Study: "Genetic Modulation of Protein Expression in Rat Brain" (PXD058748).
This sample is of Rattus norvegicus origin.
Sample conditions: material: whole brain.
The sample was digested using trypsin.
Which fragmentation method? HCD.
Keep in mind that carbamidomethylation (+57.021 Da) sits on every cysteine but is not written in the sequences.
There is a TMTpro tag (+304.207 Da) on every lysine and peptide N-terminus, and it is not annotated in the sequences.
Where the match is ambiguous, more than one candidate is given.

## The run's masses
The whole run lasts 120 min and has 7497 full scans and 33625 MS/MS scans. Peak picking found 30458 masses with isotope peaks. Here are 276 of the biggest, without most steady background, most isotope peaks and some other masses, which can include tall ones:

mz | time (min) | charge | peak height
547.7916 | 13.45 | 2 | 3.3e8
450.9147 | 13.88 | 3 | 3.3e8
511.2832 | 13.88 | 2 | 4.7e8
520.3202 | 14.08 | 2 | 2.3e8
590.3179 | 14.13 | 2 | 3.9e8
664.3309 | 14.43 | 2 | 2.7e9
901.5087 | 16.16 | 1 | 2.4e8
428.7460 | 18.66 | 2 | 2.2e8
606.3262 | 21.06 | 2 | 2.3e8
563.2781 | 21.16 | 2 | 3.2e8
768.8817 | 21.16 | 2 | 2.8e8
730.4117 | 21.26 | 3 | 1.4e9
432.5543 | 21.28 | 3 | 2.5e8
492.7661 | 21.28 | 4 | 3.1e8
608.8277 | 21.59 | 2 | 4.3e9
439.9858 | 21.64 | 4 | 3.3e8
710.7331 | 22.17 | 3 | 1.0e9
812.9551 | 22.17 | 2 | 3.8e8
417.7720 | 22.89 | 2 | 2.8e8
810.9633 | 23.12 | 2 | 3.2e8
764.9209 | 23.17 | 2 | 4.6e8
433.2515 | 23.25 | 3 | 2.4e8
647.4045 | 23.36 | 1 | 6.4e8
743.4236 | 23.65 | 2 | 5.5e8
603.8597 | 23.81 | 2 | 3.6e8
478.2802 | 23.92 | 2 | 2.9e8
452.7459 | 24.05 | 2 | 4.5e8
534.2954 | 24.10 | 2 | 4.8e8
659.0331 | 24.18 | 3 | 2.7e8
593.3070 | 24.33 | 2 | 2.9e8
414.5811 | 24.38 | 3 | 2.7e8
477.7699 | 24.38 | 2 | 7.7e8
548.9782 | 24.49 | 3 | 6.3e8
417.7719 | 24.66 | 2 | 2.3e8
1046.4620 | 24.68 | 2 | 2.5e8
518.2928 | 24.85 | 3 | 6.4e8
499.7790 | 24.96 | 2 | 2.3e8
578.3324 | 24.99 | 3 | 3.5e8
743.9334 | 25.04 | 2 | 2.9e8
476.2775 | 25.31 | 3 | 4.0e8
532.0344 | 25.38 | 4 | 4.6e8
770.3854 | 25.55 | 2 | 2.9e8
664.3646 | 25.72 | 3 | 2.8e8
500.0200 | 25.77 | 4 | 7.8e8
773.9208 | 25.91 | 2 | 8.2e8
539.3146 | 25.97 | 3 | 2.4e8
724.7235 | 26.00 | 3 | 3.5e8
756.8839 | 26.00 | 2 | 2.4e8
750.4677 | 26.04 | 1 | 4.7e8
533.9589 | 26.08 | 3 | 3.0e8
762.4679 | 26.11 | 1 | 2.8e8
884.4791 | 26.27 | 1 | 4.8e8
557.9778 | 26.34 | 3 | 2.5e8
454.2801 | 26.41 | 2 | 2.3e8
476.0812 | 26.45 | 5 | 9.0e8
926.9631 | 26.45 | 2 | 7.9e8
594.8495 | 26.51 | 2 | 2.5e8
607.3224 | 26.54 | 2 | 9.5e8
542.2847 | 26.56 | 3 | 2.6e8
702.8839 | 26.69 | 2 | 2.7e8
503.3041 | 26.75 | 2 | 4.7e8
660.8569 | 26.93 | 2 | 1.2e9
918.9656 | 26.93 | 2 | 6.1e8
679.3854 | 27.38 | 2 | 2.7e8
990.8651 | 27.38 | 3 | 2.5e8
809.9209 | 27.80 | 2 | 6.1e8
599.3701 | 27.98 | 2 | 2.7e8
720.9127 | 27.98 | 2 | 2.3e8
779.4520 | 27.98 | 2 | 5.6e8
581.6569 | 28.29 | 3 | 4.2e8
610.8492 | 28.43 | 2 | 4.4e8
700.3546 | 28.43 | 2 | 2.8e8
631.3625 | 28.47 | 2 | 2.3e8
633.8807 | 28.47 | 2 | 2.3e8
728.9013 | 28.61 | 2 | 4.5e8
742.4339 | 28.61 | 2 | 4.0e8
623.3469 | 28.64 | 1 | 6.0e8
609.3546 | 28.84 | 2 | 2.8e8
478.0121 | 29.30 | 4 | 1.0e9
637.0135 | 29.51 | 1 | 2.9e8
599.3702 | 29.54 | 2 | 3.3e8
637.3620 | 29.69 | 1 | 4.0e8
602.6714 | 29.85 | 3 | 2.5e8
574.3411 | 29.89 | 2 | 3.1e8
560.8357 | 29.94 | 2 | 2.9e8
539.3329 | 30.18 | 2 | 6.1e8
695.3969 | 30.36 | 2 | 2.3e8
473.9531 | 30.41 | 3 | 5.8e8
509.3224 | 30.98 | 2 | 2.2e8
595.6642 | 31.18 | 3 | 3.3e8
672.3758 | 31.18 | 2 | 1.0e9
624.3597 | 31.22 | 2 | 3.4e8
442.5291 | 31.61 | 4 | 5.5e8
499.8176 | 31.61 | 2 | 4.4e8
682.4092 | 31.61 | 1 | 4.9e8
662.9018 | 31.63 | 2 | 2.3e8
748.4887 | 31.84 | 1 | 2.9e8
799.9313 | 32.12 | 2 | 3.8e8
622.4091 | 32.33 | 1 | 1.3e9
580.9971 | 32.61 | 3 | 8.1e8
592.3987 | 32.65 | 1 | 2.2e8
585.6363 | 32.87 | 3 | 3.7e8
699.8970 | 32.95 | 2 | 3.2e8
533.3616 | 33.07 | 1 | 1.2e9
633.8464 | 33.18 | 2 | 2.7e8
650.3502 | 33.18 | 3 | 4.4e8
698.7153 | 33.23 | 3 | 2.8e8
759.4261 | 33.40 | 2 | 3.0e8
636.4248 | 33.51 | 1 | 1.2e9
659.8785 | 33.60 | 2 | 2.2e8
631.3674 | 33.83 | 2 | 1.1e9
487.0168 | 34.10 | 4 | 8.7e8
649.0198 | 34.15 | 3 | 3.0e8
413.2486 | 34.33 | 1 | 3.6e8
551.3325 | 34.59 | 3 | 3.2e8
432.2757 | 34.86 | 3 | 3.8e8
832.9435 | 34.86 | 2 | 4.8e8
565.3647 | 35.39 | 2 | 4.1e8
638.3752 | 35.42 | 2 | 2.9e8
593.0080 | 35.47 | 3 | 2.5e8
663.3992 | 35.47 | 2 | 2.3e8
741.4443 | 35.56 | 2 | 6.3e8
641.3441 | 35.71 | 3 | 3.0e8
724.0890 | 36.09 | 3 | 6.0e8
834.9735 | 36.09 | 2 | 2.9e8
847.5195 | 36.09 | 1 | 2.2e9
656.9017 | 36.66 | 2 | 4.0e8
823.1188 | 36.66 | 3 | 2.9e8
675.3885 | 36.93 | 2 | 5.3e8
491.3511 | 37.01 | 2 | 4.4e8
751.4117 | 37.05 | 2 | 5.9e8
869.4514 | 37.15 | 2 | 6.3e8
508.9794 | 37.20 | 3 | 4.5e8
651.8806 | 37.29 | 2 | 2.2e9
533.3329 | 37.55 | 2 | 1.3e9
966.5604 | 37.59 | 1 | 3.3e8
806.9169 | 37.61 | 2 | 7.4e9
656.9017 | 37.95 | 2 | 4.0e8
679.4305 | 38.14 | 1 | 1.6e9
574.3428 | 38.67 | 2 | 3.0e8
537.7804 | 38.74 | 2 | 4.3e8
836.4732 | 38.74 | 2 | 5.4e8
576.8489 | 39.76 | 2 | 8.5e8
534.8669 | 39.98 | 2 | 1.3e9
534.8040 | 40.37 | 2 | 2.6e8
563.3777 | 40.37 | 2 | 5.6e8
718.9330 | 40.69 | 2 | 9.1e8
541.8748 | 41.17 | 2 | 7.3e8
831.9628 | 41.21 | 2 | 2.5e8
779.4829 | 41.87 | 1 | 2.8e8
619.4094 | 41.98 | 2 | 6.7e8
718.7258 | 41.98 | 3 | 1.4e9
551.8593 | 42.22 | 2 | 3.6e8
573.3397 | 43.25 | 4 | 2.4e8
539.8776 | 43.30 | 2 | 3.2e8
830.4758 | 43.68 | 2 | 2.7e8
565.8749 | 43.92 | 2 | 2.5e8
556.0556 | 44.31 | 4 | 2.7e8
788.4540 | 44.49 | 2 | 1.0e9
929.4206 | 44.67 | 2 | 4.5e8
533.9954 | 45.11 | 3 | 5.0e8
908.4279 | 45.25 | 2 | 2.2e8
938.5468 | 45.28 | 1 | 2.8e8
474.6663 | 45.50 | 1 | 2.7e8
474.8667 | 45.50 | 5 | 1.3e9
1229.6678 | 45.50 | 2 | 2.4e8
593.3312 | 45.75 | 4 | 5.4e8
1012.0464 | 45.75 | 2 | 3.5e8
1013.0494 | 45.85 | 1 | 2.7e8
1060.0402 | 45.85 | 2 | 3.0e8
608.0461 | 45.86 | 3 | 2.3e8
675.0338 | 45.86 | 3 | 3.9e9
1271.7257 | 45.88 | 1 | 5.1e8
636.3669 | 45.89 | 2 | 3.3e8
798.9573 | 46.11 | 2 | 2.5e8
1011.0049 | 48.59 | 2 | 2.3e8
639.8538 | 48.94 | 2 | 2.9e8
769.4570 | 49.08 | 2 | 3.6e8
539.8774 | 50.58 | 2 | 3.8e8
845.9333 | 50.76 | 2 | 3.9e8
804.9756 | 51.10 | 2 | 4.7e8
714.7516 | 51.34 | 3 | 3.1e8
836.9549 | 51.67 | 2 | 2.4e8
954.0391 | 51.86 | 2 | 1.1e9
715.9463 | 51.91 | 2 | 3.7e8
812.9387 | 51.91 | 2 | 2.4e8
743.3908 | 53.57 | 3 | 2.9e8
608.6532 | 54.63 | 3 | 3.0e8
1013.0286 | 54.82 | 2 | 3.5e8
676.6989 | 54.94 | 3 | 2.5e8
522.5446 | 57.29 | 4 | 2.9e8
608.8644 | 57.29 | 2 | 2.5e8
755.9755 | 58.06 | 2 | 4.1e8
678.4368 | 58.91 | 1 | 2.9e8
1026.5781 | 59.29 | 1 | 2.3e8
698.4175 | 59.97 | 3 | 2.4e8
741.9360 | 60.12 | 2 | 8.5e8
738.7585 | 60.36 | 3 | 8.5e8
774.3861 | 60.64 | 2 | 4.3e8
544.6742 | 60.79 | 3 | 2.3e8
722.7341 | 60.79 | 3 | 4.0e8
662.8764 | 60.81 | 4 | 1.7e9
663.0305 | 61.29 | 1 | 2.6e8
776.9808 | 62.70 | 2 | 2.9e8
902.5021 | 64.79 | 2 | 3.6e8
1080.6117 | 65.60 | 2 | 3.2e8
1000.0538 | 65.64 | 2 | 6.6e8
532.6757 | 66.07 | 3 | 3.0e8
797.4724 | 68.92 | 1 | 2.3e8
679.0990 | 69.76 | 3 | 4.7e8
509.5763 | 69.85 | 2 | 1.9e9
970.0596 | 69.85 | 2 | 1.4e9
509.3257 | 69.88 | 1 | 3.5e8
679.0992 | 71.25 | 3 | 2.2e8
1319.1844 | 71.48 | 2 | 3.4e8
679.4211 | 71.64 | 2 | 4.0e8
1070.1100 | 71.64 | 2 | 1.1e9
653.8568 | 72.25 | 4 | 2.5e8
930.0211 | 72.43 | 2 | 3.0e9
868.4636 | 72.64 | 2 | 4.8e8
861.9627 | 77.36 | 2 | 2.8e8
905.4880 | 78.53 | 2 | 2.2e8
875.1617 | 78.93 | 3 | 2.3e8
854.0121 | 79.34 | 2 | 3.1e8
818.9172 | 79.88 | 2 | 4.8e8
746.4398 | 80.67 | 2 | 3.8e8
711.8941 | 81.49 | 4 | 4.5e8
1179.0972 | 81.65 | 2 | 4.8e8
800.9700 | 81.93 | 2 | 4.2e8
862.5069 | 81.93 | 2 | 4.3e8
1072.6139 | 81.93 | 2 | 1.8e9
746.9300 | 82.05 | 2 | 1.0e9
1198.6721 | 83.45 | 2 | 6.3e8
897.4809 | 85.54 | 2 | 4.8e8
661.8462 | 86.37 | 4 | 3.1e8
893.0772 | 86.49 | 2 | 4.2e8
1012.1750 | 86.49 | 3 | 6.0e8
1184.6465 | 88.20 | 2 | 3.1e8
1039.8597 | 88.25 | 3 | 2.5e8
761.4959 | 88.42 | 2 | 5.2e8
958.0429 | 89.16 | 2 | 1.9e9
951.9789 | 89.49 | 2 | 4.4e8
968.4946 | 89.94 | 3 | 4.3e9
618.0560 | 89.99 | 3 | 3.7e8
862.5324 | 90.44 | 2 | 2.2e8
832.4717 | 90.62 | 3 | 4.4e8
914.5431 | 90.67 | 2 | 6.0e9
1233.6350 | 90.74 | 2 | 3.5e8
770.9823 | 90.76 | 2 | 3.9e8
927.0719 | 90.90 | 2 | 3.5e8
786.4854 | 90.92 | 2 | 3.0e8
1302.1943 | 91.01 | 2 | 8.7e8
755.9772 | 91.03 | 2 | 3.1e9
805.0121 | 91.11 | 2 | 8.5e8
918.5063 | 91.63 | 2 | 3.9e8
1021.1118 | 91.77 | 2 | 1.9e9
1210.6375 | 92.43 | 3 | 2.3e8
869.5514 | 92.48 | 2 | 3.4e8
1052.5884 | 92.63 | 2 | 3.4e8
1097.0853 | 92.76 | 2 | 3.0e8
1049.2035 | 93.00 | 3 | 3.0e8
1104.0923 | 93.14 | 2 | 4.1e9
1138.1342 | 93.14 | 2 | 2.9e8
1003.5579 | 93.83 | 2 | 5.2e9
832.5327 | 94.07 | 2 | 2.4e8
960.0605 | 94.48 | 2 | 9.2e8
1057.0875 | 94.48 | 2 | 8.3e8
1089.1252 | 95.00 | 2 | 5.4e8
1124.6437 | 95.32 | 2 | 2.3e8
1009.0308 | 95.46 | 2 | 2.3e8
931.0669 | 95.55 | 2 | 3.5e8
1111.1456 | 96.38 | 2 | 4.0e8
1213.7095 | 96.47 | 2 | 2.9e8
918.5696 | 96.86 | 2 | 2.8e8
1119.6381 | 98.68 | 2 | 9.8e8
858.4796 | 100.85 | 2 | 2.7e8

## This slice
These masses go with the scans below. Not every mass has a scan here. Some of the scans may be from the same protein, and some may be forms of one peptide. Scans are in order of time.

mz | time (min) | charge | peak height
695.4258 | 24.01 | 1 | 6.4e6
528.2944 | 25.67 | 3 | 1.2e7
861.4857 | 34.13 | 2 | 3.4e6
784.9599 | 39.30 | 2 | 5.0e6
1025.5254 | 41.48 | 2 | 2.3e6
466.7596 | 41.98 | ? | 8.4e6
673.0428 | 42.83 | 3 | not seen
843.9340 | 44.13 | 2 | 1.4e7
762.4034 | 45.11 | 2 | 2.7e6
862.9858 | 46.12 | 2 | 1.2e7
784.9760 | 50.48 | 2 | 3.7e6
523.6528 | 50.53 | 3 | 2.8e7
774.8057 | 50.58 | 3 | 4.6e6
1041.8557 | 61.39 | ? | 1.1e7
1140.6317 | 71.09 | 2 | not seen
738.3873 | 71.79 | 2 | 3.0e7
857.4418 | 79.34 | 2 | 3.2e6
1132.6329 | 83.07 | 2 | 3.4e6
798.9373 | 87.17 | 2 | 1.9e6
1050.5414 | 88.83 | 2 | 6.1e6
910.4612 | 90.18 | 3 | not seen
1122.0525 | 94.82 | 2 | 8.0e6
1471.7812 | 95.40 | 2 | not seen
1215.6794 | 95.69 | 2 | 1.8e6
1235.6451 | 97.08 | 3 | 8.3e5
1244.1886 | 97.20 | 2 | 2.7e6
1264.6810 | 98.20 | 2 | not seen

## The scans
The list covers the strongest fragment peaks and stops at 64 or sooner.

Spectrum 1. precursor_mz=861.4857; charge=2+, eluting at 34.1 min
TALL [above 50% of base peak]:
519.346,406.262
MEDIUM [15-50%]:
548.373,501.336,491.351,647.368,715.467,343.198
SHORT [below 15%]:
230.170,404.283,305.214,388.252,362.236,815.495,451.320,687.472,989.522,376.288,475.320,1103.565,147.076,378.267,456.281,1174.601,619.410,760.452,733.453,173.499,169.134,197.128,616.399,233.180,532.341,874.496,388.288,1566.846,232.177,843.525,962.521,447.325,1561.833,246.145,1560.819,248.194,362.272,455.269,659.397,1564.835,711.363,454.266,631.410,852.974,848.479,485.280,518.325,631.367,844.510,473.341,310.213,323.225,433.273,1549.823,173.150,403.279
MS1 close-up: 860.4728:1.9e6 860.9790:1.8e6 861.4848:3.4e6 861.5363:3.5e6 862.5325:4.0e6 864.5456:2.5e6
Ion assignments:
ion	m/z
y1 +K	451.320
y2 +P	548.373
y3 +A	619.410
y4 +N	733.453
y5 +D	848.479
y6 +N	962.521
b1 +V	404.283
b2 +Q	532.341
b3 +D	647.368
b4 +I	760.452
b5 +N	874.496
b6 +D	989.522
b7 +N	1103.565
b8 +A	1174.601
a1	376.288
parent-NH3(2+)	852.974
tag ion	305.214
Match: VQDINDNAPK
Estimated probability: 0.99
Next best: none close
From: Cadherin 18 (Cdh18, F1M702)

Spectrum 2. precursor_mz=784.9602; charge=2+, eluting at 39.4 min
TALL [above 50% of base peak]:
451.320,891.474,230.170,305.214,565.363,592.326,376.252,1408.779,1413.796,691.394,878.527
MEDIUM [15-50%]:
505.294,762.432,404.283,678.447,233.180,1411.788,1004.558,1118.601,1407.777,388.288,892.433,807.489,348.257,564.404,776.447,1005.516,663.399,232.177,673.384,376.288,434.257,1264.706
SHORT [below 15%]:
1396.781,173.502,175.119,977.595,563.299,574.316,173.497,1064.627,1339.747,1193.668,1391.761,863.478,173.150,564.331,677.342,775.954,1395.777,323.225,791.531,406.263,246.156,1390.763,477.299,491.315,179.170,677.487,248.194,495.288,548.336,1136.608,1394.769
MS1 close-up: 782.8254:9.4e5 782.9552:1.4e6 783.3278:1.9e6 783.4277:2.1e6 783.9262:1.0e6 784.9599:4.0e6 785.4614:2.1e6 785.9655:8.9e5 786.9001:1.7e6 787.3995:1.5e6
Ion assignments:
ion	m/z
y1 +K	451.320
y2 +N	565.363
y3 +I	678.447
y4 +E	807.489
y5 +A	878.527
y6 +V	977.595
y7 +S	1064.627
y8 +E	1193.668
b1 +A	376.252
b2 +E	505.294
b3 +S	592.326
b4 +V	691.394
b5 +A	762.432
b6 +E	891.474
b7 +I	1004.558
b8 +N	1118.601
y2-NH3	548.336
b3-H2O	574.316
b4-H2O	673.384
a1	348.257
a2	477.299
a3	564.331
a4	663.399
a6	863.478
parent-H2O(2+)	775.954
parent-NH3(2+)	776.447
tag ion	305.214
Match: AESVAEINK
Estimated probability: 0.99
Next best: none close
From: Sacsin (Sacs, D4A1D3)

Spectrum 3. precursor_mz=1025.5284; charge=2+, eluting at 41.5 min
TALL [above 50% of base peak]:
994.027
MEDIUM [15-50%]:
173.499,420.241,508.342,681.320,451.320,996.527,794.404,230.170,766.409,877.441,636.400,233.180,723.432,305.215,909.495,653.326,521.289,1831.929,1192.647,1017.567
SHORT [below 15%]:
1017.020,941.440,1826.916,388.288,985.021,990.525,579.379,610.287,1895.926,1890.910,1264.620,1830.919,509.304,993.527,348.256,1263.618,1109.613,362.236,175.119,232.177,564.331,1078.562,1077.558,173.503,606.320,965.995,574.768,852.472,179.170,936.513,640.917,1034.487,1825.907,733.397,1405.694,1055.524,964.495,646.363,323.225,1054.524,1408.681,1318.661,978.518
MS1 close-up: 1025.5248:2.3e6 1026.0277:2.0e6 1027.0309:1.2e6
Ion assignments:
ion	m/z
y1 +K	451.320
y2 +G	508.342
y3 +A	579.379
y4 +G	636.400
y5 +S	723.432
y6 +E	852.472
y7 +G	909.495
y8 +S	996.527
y9 +I	1109.613
b1 +D	420.241
b2 +T	521.289
b3 +C	681.320
b4 +I	794.404
b5 +M(ox)	941.440
b6 +I	1054.524
y8-H2O	978.518
y10-CH4SO	1192.647
b5-CH4SO	877.441
b6-CH4SO	990.525
b7-CH4SO	1077.558
b9-CH4SO	1263.618
a3	653.326
a4	766.409
parent-CH4SO(2+)	993.527
parent-NH3(2+)	1017.020
tag ion	305.215
b6 isotope	1055.524
b7-CH4SO isotope	1078.562
b9-CH4SO isotope	1264.620
Match: DTCIM(ox)ISGESGAGK
Estimated probability: 0.99
Next best: none close
From: Unconventional myosin-Id (Myo1d, Q63357)
Probably co-isolated: GFHSGEDNALITTAASR (2+, m/z 1026.03): y1 175.119, b2 509.304, y6 606.320, b3 646.363, b4 733.397, y10 1017.567, b7 1034.487, y13 1318.661, y14 1405.694

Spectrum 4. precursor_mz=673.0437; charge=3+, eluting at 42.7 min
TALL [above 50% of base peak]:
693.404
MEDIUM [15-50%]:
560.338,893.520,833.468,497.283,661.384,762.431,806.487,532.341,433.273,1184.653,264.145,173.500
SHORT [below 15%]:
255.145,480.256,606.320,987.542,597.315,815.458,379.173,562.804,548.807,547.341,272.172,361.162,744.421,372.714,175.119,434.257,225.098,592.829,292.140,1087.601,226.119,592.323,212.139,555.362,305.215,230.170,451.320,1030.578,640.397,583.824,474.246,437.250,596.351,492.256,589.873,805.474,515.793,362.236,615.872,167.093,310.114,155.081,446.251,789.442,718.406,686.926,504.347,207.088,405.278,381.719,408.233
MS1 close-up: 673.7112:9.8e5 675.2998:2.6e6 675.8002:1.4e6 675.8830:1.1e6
Ion assignments:
ion	m/z
y1 +R	175.119
y2 +P	272.172
y5 +PGA	497.283
y6 +V	596.351
y7 +P	693.404
y8 +L	806.487
y9 +S	893.520
y10 +H	1030.578
y10(2+)	515.793
y11 +G	1087.601
y12 +P	1184.653
y12(2+)	592.829
b1 +G	362.236
b2 +A	433.273
b3 +V	532.341
b4 +E	661.384
b5 +T	762.431
b6 +A	833.468
b8 +PG	987.542
b9(2+) +H	562.804
b10(2+) +S	606.320
y2-NH3	255.145
y5-NH3	480.256
y12-H2O(2+)	583.824
b5-H2O	744.421
b6-H2O	815.458
b10-H2O(2+)	597.315
a2	405.278
a3	504.347
a6	805.474
int. PG	155.081
int. HS-H2O	207.088
int. HS	225.098
int. APG	226.119
int. PGH	292.140
int. PGHS	379.173
int. PGHSL	492.256
tag ion	305.215
Match: GAVETAPGHSLPVPGAPR
Estimated probability: 0.99
Next best: none close
From: Rap associating with DIL domain (Radil, A0A8I5ZWZ1)

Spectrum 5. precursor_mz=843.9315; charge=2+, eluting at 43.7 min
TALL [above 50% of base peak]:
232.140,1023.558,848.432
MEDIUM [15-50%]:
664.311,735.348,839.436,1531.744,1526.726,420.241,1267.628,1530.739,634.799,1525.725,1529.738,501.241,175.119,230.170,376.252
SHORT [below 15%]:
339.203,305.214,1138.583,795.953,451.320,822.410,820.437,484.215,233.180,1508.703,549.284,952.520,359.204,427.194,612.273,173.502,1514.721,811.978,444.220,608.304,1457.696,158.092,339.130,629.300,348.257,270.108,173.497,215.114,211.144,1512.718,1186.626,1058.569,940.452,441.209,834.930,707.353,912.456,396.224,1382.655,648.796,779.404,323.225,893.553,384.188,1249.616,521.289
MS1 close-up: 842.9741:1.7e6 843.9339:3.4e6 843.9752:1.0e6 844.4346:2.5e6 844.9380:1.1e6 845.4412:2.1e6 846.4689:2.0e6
Ion assignments:
ion	m/z
y1 +R	175.119
y2 +G	232.140
y4 +PD	444.220
y5 +G	501.241
y6 +Q	629.300
y8 +PL	839.436
y9 +L	952.520
y10 +A	1023.558
y11 +D	1138.583
y12 +E	1267.628
b1 +D	420.241
b2 +E	549.284
b3 +D	664.311
b4 +A	735.348
b5 +L	848.432
b7 +PL	1058.569
b8 +Q	1186.626
y1-NH3	158.092
y2-NH3	215.114
y4-NH3	427.194
y5-NH3	484.215
y6-NH3	612.273
y8-NH3	822.410
y12-H2O	1249.616
a2	521.289
a4	707.353
a5	820.437
parent-H2O(2+)	834.930
int. LP	211.144
int. GPD	270.108
int. PLQ	339.203
int. PLQG	396.224
int. PLQGPD	608.304
tag ion	305.214
Match: DEDALPLQGPDGR
Estimated probability: 0.99
Next best: none close
From: Receptor expression-enhancing protein (Reep2, A0A0G2K1L5)

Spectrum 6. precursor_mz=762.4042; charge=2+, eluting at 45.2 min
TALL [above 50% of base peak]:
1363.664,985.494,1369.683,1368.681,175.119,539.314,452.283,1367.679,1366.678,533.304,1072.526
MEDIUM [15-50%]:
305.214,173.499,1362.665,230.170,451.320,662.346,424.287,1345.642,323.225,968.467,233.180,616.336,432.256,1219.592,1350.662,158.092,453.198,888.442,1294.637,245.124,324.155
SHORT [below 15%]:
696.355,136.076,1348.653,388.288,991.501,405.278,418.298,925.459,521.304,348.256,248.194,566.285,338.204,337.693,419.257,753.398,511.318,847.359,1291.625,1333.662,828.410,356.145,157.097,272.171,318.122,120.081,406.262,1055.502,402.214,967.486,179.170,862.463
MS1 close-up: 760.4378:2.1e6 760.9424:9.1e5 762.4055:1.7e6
Ion assignments:
ion	m/z
y1 +R	175.119
y4 +GLS	432.256
y5 +T	533.304
y6 +E	662.346
y8 +PE	888.442
y9 +P	985.494
y10 +S	1072.526
b1 +F	452.283
b2 +S	539.314
b5 +PPE	862.463
b6 +E	991.501
y1-NH3	158.092
y2-NH3	245.124
y9-H2O	967.486
y9-NH3	968.467
y10-NH3	1055.502
b2-H2O	521.304
a1	424.287
a2	511.318
parent-H2O(2+)	753.398
int. PPE	324.155
int. PEE	356.145
int. PPEE	453.198
imm. F	120.081
tag ion	305.214
Match: FSPPEETGLSR
Estimated probability: 0.99
Next best: none close
From: MIA SH3 domain ER export factor 3 (Mia3, A0ABK0LMS4)

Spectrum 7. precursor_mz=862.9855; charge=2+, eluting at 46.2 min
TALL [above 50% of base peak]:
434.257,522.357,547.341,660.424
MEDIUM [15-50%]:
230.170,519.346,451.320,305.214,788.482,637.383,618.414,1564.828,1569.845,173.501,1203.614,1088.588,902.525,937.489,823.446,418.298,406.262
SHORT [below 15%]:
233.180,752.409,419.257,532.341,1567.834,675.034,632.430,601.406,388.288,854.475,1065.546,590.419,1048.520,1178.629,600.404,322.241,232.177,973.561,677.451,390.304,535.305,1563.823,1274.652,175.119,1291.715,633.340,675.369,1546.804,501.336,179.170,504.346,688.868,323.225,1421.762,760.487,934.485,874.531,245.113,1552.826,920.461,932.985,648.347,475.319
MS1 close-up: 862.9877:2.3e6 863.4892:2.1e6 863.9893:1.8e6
Ion assignments:
ion	m/z
y1 +K	451.320
y2 +A	522.357
y3 +D	637.383
y4 +D	752.409
y5 +A	823.446
y6 +N	937.489
y7 +Q	1065.546
y8 +L	1178.629
y9 +L	1291.715
b1 +E	434.257
b2 +L	547.341
b3 +L	660.424
b4 +Q	788.482
b5 +N	902.525
b6 +A	973.561
b7 +D	1088.588
b8 +D	1203.614
b9 +A	1274.652
y2-H2O	504.346
y6-NH3	920.461
y7-NH3	1048.520
a1	406.262
a2	519.346
a3	632.430
a4	760.487
a5	874.531
parent-NH3(2+)	854.475
tag ion	305.214
Match: ELLQNADDAK
Estimated probability: 0.99
Next best: none close
From: Sacsin (Sacs, D4A1D3)

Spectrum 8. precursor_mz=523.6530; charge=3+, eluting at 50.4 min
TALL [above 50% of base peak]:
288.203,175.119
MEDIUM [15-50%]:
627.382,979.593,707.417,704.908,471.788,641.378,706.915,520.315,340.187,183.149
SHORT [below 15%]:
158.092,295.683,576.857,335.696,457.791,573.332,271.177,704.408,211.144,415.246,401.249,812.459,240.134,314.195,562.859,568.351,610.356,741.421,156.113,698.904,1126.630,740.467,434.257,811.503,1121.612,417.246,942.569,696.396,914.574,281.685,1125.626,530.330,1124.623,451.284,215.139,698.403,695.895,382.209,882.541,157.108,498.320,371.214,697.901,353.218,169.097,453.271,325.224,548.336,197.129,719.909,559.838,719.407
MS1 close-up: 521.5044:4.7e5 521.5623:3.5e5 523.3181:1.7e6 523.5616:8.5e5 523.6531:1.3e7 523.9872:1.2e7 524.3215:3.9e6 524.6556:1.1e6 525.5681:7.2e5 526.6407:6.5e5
Ion assignments:
ion	m/z
y1 +R	175.119
y2 +I	288.203
y3 +E	417.246
y4 +I	530.330
y5 +P	627.382
y5(2+)	314.195
y6 +I	740.467
y7 +A	811.503
y8 +A	882.541
y9 +P	979.593
y10(2+) +R	568.351
b1 +E	434.257
b2(2+) +R	295.683
b5(2+) +PAA	415.246
b6 +I	942.569
b6(2+)	471.788
b7(2+) +P	520.315
b8(2+) +I	576.857
b9(2+) +E	641.378
y1-H2O	157.108
y1-NH3	158.092
y2-NH3	271.177
y5-NH3	610.356
y10-NH3(2+)	559.838
b2-NH3	573.332
b3-NH3(2+)	335.696
b4-NH3	741.421
b4-NH3(2+)	371.214
b5-NH3	812.459
a6	914.574
int. PA	169.097
int. IP-CO	183.149
int. IP	211.144
int. PAA	240.134
int. PIE	340.187
int. PAAI	353.218
int. IPIE	453.271
Match: ERPAAIPIEIR
Estimated probability: 0.99
Next best: none close
From: non-specific serine/threonine protein kinase (Stk38l, A0ABK0LVI7)

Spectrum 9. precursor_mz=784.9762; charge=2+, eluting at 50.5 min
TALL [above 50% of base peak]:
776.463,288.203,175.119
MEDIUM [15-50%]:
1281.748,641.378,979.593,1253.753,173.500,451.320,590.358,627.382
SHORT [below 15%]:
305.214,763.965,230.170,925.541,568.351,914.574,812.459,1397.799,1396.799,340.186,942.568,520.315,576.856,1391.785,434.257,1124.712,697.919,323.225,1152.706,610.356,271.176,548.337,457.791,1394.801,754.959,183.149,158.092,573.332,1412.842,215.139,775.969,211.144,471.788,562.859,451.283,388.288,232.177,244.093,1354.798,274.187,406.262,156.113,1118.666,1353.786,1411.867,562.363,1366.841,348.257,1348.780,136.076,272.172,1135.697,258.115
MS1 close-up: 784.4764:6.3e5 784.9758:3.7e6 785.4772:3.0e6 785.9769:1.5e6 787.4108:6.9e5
Same neutral mass as scan 8, in a different charge state and at about the same time. Recurring here: that scan's b7(2+), b8(2+), b9(2+), y1, y2, y5, y9 and y10(2+).
Ion assignments:
ion	m/z
y1 +R	175.119
y2 +I	288.203
y5 +PIE	627.382
y9	979.593
y10 +R	1135.697
y10(2+)	568.351
b1 +E	434.257
b2 +R	590.358
b6	942.568
b6(2+)	471.788
b7(2+) +P	520.315
b8 +I	1152.706
b8(2+)	576.856
b9 +E	1281.748
b9(2+)	641.378
b10(2+) +I	697.919
y1-NH3	158.092
y2-NH3	271.176
y5-NH3	610.356
y10-NH3	1118.666
b2-NH3	573.332
b5-NH3	812.459
b6-NH3	925.541
a2	562.363
a6	914.574
a8	1124.712
a9	1253.753
parent-H2O(2+)	775.969
parent-NH3(2+)	776.463
int. IP-CO	183.149
int. IP	211.144
int. PIE	340.186
tag ion	305.214
Match: ERPAAIPIEIR
Estimated probability: 0.99
Next best: none close
From: non-specific serine/threonine protein kinase (Stk38l, A0ABK0LVI7)

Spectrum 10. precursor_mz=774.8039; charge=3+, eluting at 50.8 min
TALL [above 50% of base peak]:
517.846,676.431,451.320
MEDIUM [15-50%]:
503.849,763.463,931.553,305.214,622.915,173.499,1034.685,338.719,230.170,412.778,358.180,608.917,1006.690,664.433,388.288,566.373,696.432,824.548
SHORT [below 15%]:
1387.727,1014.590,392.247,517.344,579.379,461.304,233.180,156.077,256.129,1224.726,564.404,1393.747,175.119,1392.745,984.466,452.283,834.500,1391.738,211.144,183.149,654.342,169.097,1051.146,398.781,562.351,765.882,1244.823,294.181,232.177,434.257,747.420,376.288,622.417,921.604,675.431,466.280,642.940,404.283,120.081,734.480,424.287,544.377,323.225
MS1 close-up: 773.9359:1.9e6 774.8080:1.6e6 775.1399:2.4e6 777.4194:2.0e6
Ion assignments:
ion	m/z
y1 +K	451.320
y2 +Q	579.379
y3 +P	676.431
y3(2+)	338.719
y4 +S	763.463
y5 +A	834.500
y6 +P	931.553
y6(2+)	466.280
b1 +S	392.247
b2 +K	824.548
b2(2+)	412.778
b3 +P	921.604
b3(2+)	461.304
b4 +I	1034.685
b4(2+)	517.846
b5(2+) +P	566.373
b6 +I	1244.823
b6(2+)	622.915
b7(2+) +M(ox)	696.432
y2-NH3	562.351
y7-CH4SO	1014.590
y9-CH4SO	1224.726
a4	1006.690
int. PA	169.097
int. PI-CO	183.149
int. PI	211.144
int. PAS	256.129
int. PIM(ox)	358.180
tag ion	305.214
Match: SKPIPIM(ox)PASPQK
Estimated probability: 0.99
Next best: none close
From: Dynamin-1-like protein (Dnm1l, O35303)

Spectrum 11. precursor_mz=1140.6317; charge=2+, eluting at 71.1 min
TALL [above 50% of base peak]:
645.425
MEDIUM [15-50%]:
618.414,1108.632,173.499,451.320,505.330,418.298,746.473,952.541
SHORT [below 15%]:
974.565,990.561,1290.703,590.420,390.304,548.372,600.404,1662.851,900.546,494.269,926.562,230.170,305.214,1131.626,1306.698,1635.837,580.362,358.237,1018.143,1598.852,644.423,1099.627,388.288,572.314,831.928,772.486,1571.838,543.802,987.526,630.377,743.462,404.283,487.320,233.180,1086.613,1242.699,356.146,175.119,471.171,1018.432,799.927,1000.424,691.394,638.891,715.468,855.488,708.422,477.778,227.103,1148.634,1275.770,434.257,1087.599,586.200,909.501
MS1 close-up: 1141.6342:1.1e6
Ion assignments:
ion	m/z
y1 +K	451.320
y2 +P	548.372
y3 +P	645.425
y4 +T	746.473
y6 +PM	974.565
y13	1662.851
y13(2+)	831.928
b1 +I	418.298
b2 +S	505.330
b3 +L	618.414
b4 +P	715.468
b5 +G	772.486
b6 +Q	900.546
b8 +M(ox)T	1148.634
b10 +GT	1306.698
b13 +PMT	1635.837
y13-CH4SO	1598.852
y13-CH4SO(2+)	799.927
b2-H2O	487.320
b3-H2O	600.404
b10-CH4SO	1242.699
b13-CH4SO	1571.838
a1	390.304
a3	590.420
parent-CH4SO(2+)	1108.632
parent-H2O(2+)	1131.626
tag ion	305.214
Match: ISLPGQM(ox)TGTPMTPPK
Estimated probability: 0.75
Next best: ISLPGQMTGTPM(ox)TPPK [0.25]
From: Golgi reassembly stacking protein 2 (Gorasp2, A0A8I6A616)

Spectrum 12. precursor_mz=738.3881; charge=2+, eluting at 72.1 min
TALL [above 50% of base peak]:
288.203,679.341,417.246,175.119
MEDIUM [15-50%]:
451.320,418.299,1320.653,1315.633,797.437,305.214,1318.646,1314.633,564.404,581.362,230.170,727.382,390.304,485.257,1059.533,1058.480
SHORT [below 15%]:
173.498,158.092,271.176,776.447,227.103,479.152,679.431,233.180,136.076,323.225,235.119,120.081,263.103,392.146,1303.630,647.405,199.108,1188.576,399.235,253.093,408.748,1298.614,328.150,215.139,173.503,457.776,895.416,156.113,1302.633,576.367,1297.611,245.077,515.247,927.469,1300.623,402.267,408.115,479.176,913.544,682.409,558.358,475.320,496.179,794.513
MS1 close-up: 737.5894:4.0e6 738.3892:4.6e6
Ion assignments:
ion	m/z
y1 +R	175.119
y2 +I	288.203
y3 +E	417.246
y5 +FD	679.341
y7 +TD	895.416
y8 +Y	1058.480
b1 +L	418.299
b2 +Y	581.362
b3 +T	682.409
b4 +D	797.437
b6 +FD	1059.533
b7 +E	1188.576
y1-NH3	158.092
y2-NH3	271.176
y3-H2O	399.235
y4-NH3	515.247
a1	390.304
int. DE	245.077
int. DF	263.103
int. FDE	392.146
int. TDFD	479.176
imm. F	120.081
imm. Y	136.076
tag ion	305.214
Match: LYTDFDEIR
Estimated probability: 0.99
Next best: none close
From: Dynamin-1-like protein (Dnm1l, O35303)

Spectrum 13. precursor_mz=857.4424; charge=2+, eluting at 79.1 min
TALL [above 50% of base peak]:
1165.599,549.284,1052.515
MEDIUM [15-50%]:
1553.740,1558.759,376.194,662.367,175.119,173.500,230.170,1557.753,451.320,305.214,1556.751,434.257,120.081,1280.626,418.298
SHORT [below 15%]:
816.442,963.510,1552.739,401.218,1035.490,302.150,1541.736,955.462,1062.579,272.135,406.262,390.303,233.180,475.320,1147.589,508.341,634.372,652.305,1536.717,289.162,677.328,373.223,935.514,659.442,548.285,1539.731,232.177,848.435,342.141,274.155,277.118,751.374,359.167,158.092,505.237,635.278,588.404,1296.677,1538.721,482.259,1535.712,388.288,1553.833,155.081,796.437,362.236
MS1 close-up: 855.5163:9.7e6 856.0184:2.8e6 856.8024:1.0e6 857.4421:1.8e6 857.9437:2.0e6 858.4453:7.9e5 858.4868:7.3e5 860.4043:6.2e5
Ion assignments:
ion	m/z
y1 +R	175.119
y2 +N	289.162
y3 +S	376.194
y4 +E	505.237
y5 +F	652.305
y6 +V	751.374
y8 +GF	955.462
y9 +P	1052.515
y10 +L	1165.599
y11 +D	1280.626
b1 +E	434.257
b2 +D	549.284
b3 +L	662.367
b5 +PG	816.442
b6 +F	963.510
b7 +V	1062.579
y1-NH3	158.092
y2-NH3	272.135
y3-NH3	359.167
y5-NH3	635.278
y9-NH3	1035.490
y10-H2O	1147.589
a1	406.262
a3	634.372
a6	935.514
parent-H2O(2+)	848.435
int. PG	155.081
int. FE	277.118
int. PGF	302.150
int. PGFV	401.218
int. PGFVF	548.285
int. PGFVFE	677.328
imm. F	120.081
tag ion	305.214
Match: EDLPGFVFESNR
Estimated probability: 0.99
Next best: none close
From: E3 ubiquitin-protein ligase (Hectd1, D3ZLS5)

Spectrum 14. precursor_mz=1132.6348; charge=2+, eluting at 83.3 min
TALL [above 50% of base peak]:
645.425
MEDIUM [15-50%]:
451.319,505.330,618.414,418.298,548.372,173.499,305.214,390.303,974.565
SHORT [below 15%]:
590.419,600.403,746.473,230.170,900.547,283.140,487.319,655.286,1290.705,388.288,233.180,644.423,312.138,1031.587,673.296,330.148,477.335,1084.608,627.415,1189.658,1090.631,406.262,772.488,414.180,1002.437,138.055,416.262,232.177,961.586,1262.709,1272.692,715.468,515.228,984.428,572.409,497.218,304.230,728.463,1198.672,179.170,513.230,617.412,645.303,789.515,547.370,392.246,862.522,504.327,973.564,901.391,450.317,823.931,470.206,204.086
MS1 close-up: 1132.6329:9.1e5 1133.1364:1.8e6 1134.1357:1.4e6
Ion assignments:
ion	m/z
y1 +K	451.319
y2 +P	548.372
y3 +P	645.425
y4 +T	746.473
y6 +PM	974.565
y13(2+)	823.931
b1 +I	418.298
b2 +S	505.330
b3 +L	618.414
b4 +P	715.468
b5 +G	772.488
b6 +Q	900.547
b7 +M	1031.587
b9 +TG	1189.658
b10 +T	1290.705
y3-H2O	627.415
y4-H2O	728.463
b2-H2O	487.319
b3-H2O	600.403
b10-H2O	1272.692
a1	390.303
a2	477.335
a3	590.419
a10	1262.709
int. PGQ	283.140
int. TPM-H2O	312.138
int. TPM	330.148
int. PGQM	414.180
int. PGQMT	515.228
tag ion	305.214
Match: ISLPGQMTGTPMTPPK
Estimated probability: 0.99
Next best: none close
From: Golgi reassembly stacking protein 2 (Gorasp2, A0A8I6A616)

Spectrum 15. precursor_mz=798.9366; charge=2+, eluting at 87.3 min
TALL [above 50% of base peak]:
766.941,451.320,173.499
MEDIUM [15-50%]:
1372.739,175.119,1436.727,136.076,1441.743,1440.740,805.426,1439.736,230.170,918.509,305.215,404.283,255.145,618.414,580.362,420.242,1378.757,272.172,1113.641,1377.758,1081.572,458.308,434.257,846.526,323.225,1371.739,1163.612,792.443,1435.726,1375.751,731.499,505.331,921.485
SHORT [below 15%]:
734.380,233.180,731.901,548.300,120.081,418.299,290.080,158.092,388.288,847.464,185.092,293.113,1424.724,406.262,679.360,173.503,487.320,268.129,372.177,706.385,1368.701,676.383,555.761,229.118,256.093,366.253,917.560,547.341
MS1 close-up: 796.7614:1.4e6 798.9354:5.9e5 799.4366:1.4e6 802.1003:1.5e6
Ion assignments:
ion	m/z
y1 +R	175.119
y2 +P	272.172
y5 +YML	679.360
y6 +I	792.443
y7 +E	921.485
y9 +LE	1163.612
b1 +E	434.257
b2 +L	547.341
b3 +E	676.383
b4 +E	805.426
b5 +I	918.509
b6 +Y	1081.572
y1-NH3	158.092
y2-NH3	255.145
a1	406.262
int. LEE	372.177
imm. Y	136.076
tag ion	305.215
Match: ELEEIYMLPR
Estimated probability: 0.99
Next best: none close
From: Chromodomain helicase DNA binding protein 2 (Chd2, A0A0G2KA92)
Probably co-isolated: VTLLDASEYECEVEK (3+, m/z 798.41): y1 451.320, b2 505.331, y2 580.362, b3 618.414, b4 731.499, b5 846.526, b6 917.560

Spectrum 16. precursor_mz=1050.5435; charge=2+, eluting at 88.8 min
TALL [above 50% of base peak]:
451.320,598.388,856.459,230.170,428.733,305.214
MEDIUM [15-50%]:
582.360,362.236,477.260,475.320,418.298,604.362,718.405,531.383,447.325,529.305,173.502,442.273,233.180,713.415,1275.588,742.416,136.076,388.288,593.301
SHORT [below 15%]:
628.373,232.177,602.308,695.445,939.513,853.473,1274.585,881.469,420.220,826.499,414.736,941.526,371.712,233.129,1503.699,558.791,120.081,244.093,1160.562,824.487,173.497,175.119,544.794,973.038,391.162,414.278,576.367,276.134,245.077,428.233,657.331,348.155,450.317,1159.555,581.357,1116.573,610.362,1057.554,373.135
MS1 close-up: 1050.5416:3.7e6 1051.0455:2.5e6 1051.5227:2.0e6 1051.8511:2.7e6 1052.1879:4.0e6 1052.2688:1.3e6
Ion assignments:
ion	m/z
y1 +K	451.320
y2 +F	598.388
y3 +D	713.415
y4 +L	826.499
y5 +D	941.526
b1 +G	362.236
b2 +I	475.320
b3 +E	604.362
b4 +N	718.405
b5 +Y	881.469
b7 +YD	1159.555
b8 +D	1274.585
y2-NH3	581.357
a2	447.325
a3	576.367
a5	853.473
imm. F	120.081
imm. Y	136.076
tag ion	305.214
b8 isotope	1275.588
Match: GIENYYDDLDFK
Estimated probability: 0.99
Next best: none close
From: Tetraspanin (Tspan15, B0BN23)
Probably co-isolated: HSVNNPYSQFQDEYSLDEIMK (3+, m/z 1051.53): b2 529.305, y2 582.360, b3 628.373, y3 695.445, b4 742.416, y4 824.487, b5 856.459, y5 939.513, b7 1116.573

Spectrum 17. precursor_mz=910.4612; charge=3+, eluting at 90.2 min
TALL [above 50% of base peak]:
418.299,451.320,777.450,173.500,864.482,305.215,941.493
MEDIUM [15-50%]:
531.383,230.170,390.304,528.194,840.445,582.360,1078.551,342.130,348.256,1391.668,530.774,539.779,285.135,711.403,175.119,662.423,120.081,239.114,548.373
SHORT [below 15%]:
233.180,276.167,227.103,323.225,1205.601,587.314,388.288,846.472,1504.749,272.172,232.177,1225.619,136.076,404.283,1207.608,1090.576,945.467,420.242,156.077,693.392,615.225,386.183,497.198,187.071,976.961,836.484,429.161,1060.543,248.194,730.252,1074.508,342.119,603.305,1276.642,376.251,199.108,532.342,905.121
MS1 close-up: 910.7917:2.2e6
Ion assignments:
ion	m/z
y1 +K	451.320
y2 +M	582.360
y3 +E	711.403
y4 +E	840.445
y5 +T	941.493
y6 +H	1078.551
y6(2+)	539.779
y7 +F	1225.619
y14(2+)	976.961
b1 +I	418.299
b2 +L	531.383
b3 +M	662.423
b4 +D	777.450
b5 +S	864.482
b7 +PE	1090.576
b8 +D	1205.601
b9 +A	1276.642
b10 +D	1391.668
b11 +I	1504.749
b14(2+) +FHT	945.467
b16(2+) +EE	1074.508
y3-H2O	693.392
y6-H2O	1060.543
y6-H2O(2+)	530.774
y7-H2O	1207.608
b5-H2O	846.472
a1	390.304
a5	836.484
int. DA	187.071
int. PE-CO	199.108
int. PE	227.103
int. HT	239.114
int. FH	285.135
int. PED	342.130
int. FHT	386.183
int. DSPE	429.161
int. HTEE	497.198
int. PEDAD	528.194
imm. F	120.081
tag ion	305.215
Match: ILMDSPEDADIFHTEEMK
Estimated probability: 0.99
Next best: none close
From: 5'-AMP-activated protein kinase subunit beta-1 (Prkab1, P80386)

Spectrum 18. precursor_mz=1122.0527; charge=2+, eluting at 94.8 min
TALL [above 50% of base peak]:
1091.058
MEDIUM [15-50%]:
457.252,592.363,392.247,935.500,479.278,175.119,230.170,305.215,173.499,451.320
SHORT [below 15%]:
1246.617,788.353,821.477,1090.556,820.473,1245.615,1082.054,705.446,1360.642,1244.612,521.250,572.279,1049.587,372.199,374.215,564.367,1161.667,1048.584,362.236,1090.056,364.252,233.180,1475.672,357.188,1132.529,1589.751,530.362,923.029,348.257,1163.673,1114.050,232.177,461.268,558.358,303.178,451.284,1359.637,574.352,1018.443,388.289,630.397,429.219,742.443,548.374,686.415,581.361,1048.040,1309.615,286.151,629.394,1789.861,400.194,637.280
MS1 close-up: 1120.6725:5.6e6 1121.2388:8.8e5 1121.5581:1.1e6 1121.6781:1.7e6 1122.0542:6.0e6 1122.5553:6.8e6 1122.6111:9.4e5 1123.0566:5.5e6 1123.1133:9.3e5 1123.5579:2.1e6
Ion assignments:
ion	m/z
y1 +R	175.119
y2 +Q	303.178
y3 +A	374.215
y4 +M(ox)	521.250
b1 +S	392.247
b2 +S	479.278
b3 +L	592.363
b4 +L	705.446
b5 +D	820.473
b6 +D	935.500
b7 +L	1048.584
b8 +L	1161.667
y2-NH3	286.151
y3-NH3	357.188
y4-CH4SO	457.252
y5-CH4SO	572.279
y7-CH4SO	788.353
y9-CH4SO	1018.443
y11-CH4SO	1244.612
y12-CH4SO	1359.637
b2-H2O	461.268
b3-H2O	574.352
a1	364.252
a2	451.284
a3	564.367
parent-CH4SO(2+)	1090.056
tag ion	305.215
b7 isotope	1049.587
parent-CH4SO(2+) isotope	1090.556
y11-CH4SO isotope	1245.615
y11-CH4SO 2nd isotope	1246.617
Match: SSLLDDLLTESEDM(ox)AQR
Estimated probability: 0.99
Next best: none close
From: Dynamin-1-like protein (Dnm1l, O35303)

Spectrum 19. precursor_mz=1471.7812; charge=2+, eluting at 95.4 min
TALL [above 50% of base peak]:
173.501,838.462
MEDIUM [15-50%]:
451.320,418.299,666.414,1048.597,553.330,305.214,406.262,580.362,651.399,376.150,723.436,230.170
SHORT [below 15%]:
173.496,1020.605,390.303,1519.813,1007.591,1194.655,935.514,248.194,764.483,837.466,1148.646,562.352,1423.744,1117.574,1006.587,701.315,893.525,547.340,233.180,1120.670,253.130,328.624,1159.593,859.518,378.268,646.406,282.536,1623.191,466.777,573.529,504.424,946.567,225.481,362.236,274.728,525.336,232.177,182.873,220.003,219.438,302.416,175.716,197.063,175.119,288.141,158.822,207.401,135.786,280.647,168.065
Ion assignments:
ion	m/z
y1 +K	451.320
y2 +E	580.362
y3 +A	651.399
y4 +L	764.483
y5 +E	893.525
y8 +TAE	1194.655
y11 +PEV	1519.813
b1 +T	406.262
b2 +F	553.330
b3 +L	666.414
b4 +G	723.436
b5 +D	838.462
b6 +P	935.514
b7 +I	1048.597
b10 +PYD	1423.744
y2-H2O	562.352
a1	378.268
a2	525.336
a7	1020.605
int. PYD	376.150
int. PYDPEV	701.315
tag ion	305.214
Match: TFLGDPIPYDPEVTAEELAEK
Estimated probability: 0.99
Next best: none close
From: Transmembrane protein 68 (Tmem68, D3ZF19)

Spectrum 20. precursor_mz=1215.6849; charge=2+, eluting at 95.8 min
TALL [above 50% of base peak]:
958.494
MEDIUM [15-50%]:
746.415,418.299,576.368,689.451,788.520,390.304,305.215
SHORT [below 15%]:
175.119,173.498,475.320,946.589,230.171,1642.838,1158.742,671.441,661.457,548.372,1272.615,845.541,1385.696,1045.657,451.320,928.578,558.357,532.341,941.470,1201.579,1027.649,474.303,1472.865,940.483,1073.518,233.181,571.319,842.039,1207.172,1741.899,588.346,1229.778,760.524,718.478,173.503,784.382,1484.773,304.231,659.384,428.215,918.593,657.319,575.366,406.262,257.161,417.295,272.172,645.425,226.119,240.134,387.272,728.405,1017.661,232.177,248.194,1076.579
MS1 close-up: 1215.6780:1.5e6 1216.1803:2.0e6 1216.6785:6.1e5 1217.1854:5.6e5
Ion assignments:
ion	m/z
y1 +R	175.119
y3 +LV	387.272
y4 +S	474.303
y5 +N	588.346
y6 +A	659.384
y7 +S	746.415
y9 +PD	958.494
y10 +D	1073.518
y11 +Q	1201.579
y12 +A	1272.615
y13 +L	1385.696
y14 +V	1484.773
y16 +GT	1642.838
y17 +V	1741.899
b1 +I	418.299
b2 +G	475.320
b3 +T	576.368
b4 +I	689.451
b5 +V	788.520
b6 +G	845.541
b7 +T	946.589
b8 +V	1045.657
b9 +L	1158.742
b10 +A	1229.778
b12 +QD	1472.865
y2-NH3	257.161
y5-NH3	571.319
y7-H2O	728.405
y9-H2O	940.483
y9-NH3	941.470
b3-H2O	558.357
b4-H2O	671.441
b7-H2O	928.578
b8-H2O	1027.649
a1	390.304
a3	548.372
a4	661.457
a5	760.524
a7	918.593
a8	1017.661
parent-NH3(2+)	1207.172
int. LAQD	428.215
tag ion	305.215
Match: IGTIVGTVLAQDPDSANSLVR
Estimated probability: 0.99
Next best: none close
From: Cadherin 18 (Cdh18, F1M702)

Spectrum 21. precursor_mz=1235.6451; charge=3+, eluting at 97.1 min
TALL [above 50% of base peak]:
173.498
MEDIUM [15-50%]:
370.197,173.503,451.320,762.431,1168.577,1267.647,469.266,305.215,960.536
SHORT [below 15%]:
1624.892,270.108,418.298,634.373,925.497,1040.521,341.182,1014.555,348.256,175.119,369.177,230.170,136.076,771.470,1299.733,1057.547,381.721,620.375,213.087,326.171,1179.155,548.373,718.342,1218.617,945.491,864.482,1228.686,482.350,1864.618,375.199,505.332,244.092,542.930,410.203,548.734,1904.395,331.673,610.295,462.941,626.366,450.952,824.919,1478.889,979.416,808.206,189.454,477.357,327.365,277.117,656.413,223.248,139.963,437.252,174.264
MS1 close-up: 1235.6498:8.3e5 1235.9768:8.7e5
Ion assignments:
ion	m/z
y1 +R	175.119
y3 +AE	375.199
y7	771.470
y9 +NE	1014.555
y11 +TL	1228.686
y12 +A	1299.733
y15 +PDL	1624.892
b2 +SL	505.332
b3 +E	634.373
b4 +Q	762.431
b5 +Y	925.497
b6 +D	1040.521
b7 +Q	1168.577
b8 +V	1267.647
int. PDG	270.108
int. LPD	326.171
int. VPDG	369.177
imm. Y	136.076
tag ion	305.215
Match: SLEQYDQVPDGVSGTSLPDLATLNEGILLAER
Estimated probability: 0.90
Next best: none close
From: Epidermal growth factor receptor substrate 15-like 1 (Eps15l1, A0A8I6A726)

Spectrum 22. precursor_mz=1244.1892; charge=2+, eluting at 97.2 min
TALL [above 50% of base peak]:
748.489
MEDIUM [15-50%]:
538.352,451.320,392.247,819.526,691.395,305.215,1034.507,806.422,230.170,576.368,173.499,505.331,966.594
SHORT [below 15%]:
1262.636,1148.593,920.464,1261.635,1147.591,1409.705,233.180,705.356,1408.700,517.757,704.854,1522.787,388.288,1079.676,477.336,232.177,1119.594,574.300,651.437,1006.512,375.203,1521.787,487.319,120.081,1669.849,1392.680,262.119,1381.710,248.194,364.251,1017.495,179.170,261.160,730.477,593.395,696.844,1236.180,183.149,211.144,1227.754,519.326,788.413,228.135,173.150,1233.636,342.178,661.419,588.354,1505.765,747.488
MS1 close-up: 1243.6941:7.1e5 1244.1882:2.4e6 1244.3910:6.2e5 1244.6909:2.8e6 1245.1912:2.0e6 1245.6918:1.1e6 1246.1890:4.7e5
Ion assignments:
ion	m/z
y1 +K	451.320
y2 +S	538.352
y3 +L	651.437
y4 +P	748.489
y5 +A	819.526
y6 +F	966.594
y7 +L	1079.676
b1 +S	392.247
b2 +L	505.331
b3 +A	576.368
b4 +D	691.395
b5 +D	806.422
b6 +N	920.464
b7 +N	1034.507
b8 +L	1147.591
b9 +N	1261.635
b10 +F	1408.700
b11 +L	1521.787
y4-H2O	730.477
b2-H2O	487.319
b5-H2O	788.413
a1	364.251
a2	477.336
a7	1006.512
a8	1119.594
a9	1233.636
int. PL-CO	183.149
int. PL	211.144
int. NL	228.135
int. FL	261.160
int. NF	262.119
int. NNL	342.178
int. LNF	375.203
imm. F	120.081
tag ion	305.215
b8 isotope	1148.593
b9 isotope	1262.636
b10 isotope	1409.705
b11 isotope	1522.787
Match: SLADDNNLNFLFAPLSK
Estimated probability: 0.99
Next best: none close
From: Cyclin Y-like 1 (Ccnyl1, F1M4U0)

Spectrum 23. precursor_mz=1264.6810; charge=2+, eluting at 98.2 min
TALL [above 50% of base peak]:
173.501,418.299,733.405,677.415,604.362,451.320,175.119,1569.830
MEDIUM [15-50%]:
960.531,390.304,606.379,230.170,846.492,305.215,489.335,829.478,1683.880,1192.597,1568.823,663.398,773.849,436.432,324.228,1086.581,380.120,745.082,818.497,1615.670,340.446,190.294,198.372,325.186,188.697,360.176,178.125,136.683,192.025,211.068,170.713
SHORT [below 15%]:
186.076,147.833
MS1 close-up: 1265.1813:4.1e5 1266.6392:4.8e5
Ion assignments:
ion	m/z
y1 +R	175.119
y7	829.478
y9 +QE	1086.581
y14	1568.823
b1 +L	418.299
b2 +A	489.335
b3 +D	604.362
b4 +E	733.405
b5 +L	846.492
b6 +N	960.531
a1	390.304
a5	818.497
int. LNP	325.186
tag ion	305.215
Match: LADELNPLNASQEIELALDR
Estimated probability: 0.90
Next best: none close
From: RCG42534, isoform CRA_b (Ints15, A6K1L7)

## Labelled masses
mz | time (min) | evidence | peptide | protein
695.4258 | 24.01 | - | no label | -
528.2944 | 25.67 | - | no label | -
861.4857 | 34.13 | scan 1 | VQDINDNAPK | Cdh18
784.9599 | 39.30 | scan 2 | AESVAEINK | Sacs
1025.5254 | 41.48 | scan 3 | DTCIM(ox)ISGESGAGK | Myo1d
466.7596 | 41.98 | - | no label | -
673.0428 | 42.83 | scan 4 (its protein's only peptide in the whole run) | GAVETAPGHSLPVPGAPR | Radil (rests on one peptide)
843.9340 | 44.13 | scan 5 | DEDALPLQGPDGR | Reep2
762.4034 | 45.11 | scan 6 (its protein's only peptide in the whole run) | FSPPEETGLSR | Mia3 (rests on one peptide)
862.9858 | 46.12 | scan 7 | ELLQNADDAK | Sacs
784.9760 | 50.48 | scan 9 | ERPAAIPIEIR | Stk38l
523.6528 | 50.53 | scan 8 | ERPAAIPIEIR | Stk38l
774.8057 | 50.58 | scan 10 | SKPIPIM(ox)PASPQK | Dnm1l
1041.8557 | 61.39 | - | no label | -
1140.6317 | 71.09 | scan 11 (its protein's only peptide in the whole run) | ISLPGQM(ox)TGTPMTPPK (site uncertain) | Gorasp2 (rests on one peptide)
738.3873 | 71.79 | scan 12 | LYTDFDEIR | Dnm1l
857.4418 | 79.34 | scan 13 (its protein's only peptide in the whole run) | EDLPGFVFESNR | Hectd1 (rests on one peptide)
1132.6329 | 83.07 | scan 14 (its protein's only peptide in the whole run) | ISLPGQMTGTPMTPPK | Gorasp2 (rests on one peptide)
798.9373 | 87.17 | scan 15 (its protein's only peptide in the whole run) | ELEEIYMLPR | Chd2 (rests on one peptide)
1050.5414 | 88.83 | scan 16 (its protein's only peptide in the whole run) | GIENYYDDLDFK | Tspan15 (rests on one peptide)
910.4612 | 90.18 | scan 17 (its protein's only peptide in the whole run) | ILMDSPEDADIFHTEEMK | Prkab1 (rests on one peptide)
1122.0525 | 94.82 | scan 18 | SSLLDDLLTESEDM(ox)AQR | Dnm1l
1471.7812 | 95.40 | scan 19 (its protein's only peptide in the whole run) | TFLGDPIPYDPEVTAEELAEK | Tmem68 (rests on one peptide)
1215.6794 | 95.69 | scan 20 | IGTIVGTVLAQDPDSANSLVR | Cdh18
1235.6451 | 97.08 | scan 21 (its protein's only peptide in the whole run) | SLEQYDQVPDGVSGTSLPDLATLNEGILLAER | Eps15l1 (rests on one peptide)
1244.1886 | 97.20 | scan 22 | SLADDNNLNFLFAPLSK | Ccnyl1
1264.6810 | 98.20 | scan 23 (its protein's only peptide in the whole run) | LADELNPLNASQEIELALDR | Ints15 (rests on one peptide)

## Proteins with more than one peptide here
- Scans 1 and 20: 2 peptides of Cadherin 18 (Cdh18, F1M702). These scans cover residues 149-158 and 398-418 of its 790 residues.
- Scans 2 and 7: 2 peptides of Sacsin (Sacs, D4A1D3). These scans cover residues 2177-2185 and 2558-2567 of its 4590 residues.
- Scans 10, 12 and 18: 3 peptides of Dynamin-1-like protein (Dnm1l, O35303). These scans cover residues 113-121, 626-638 and 712-728 of its 755 residues.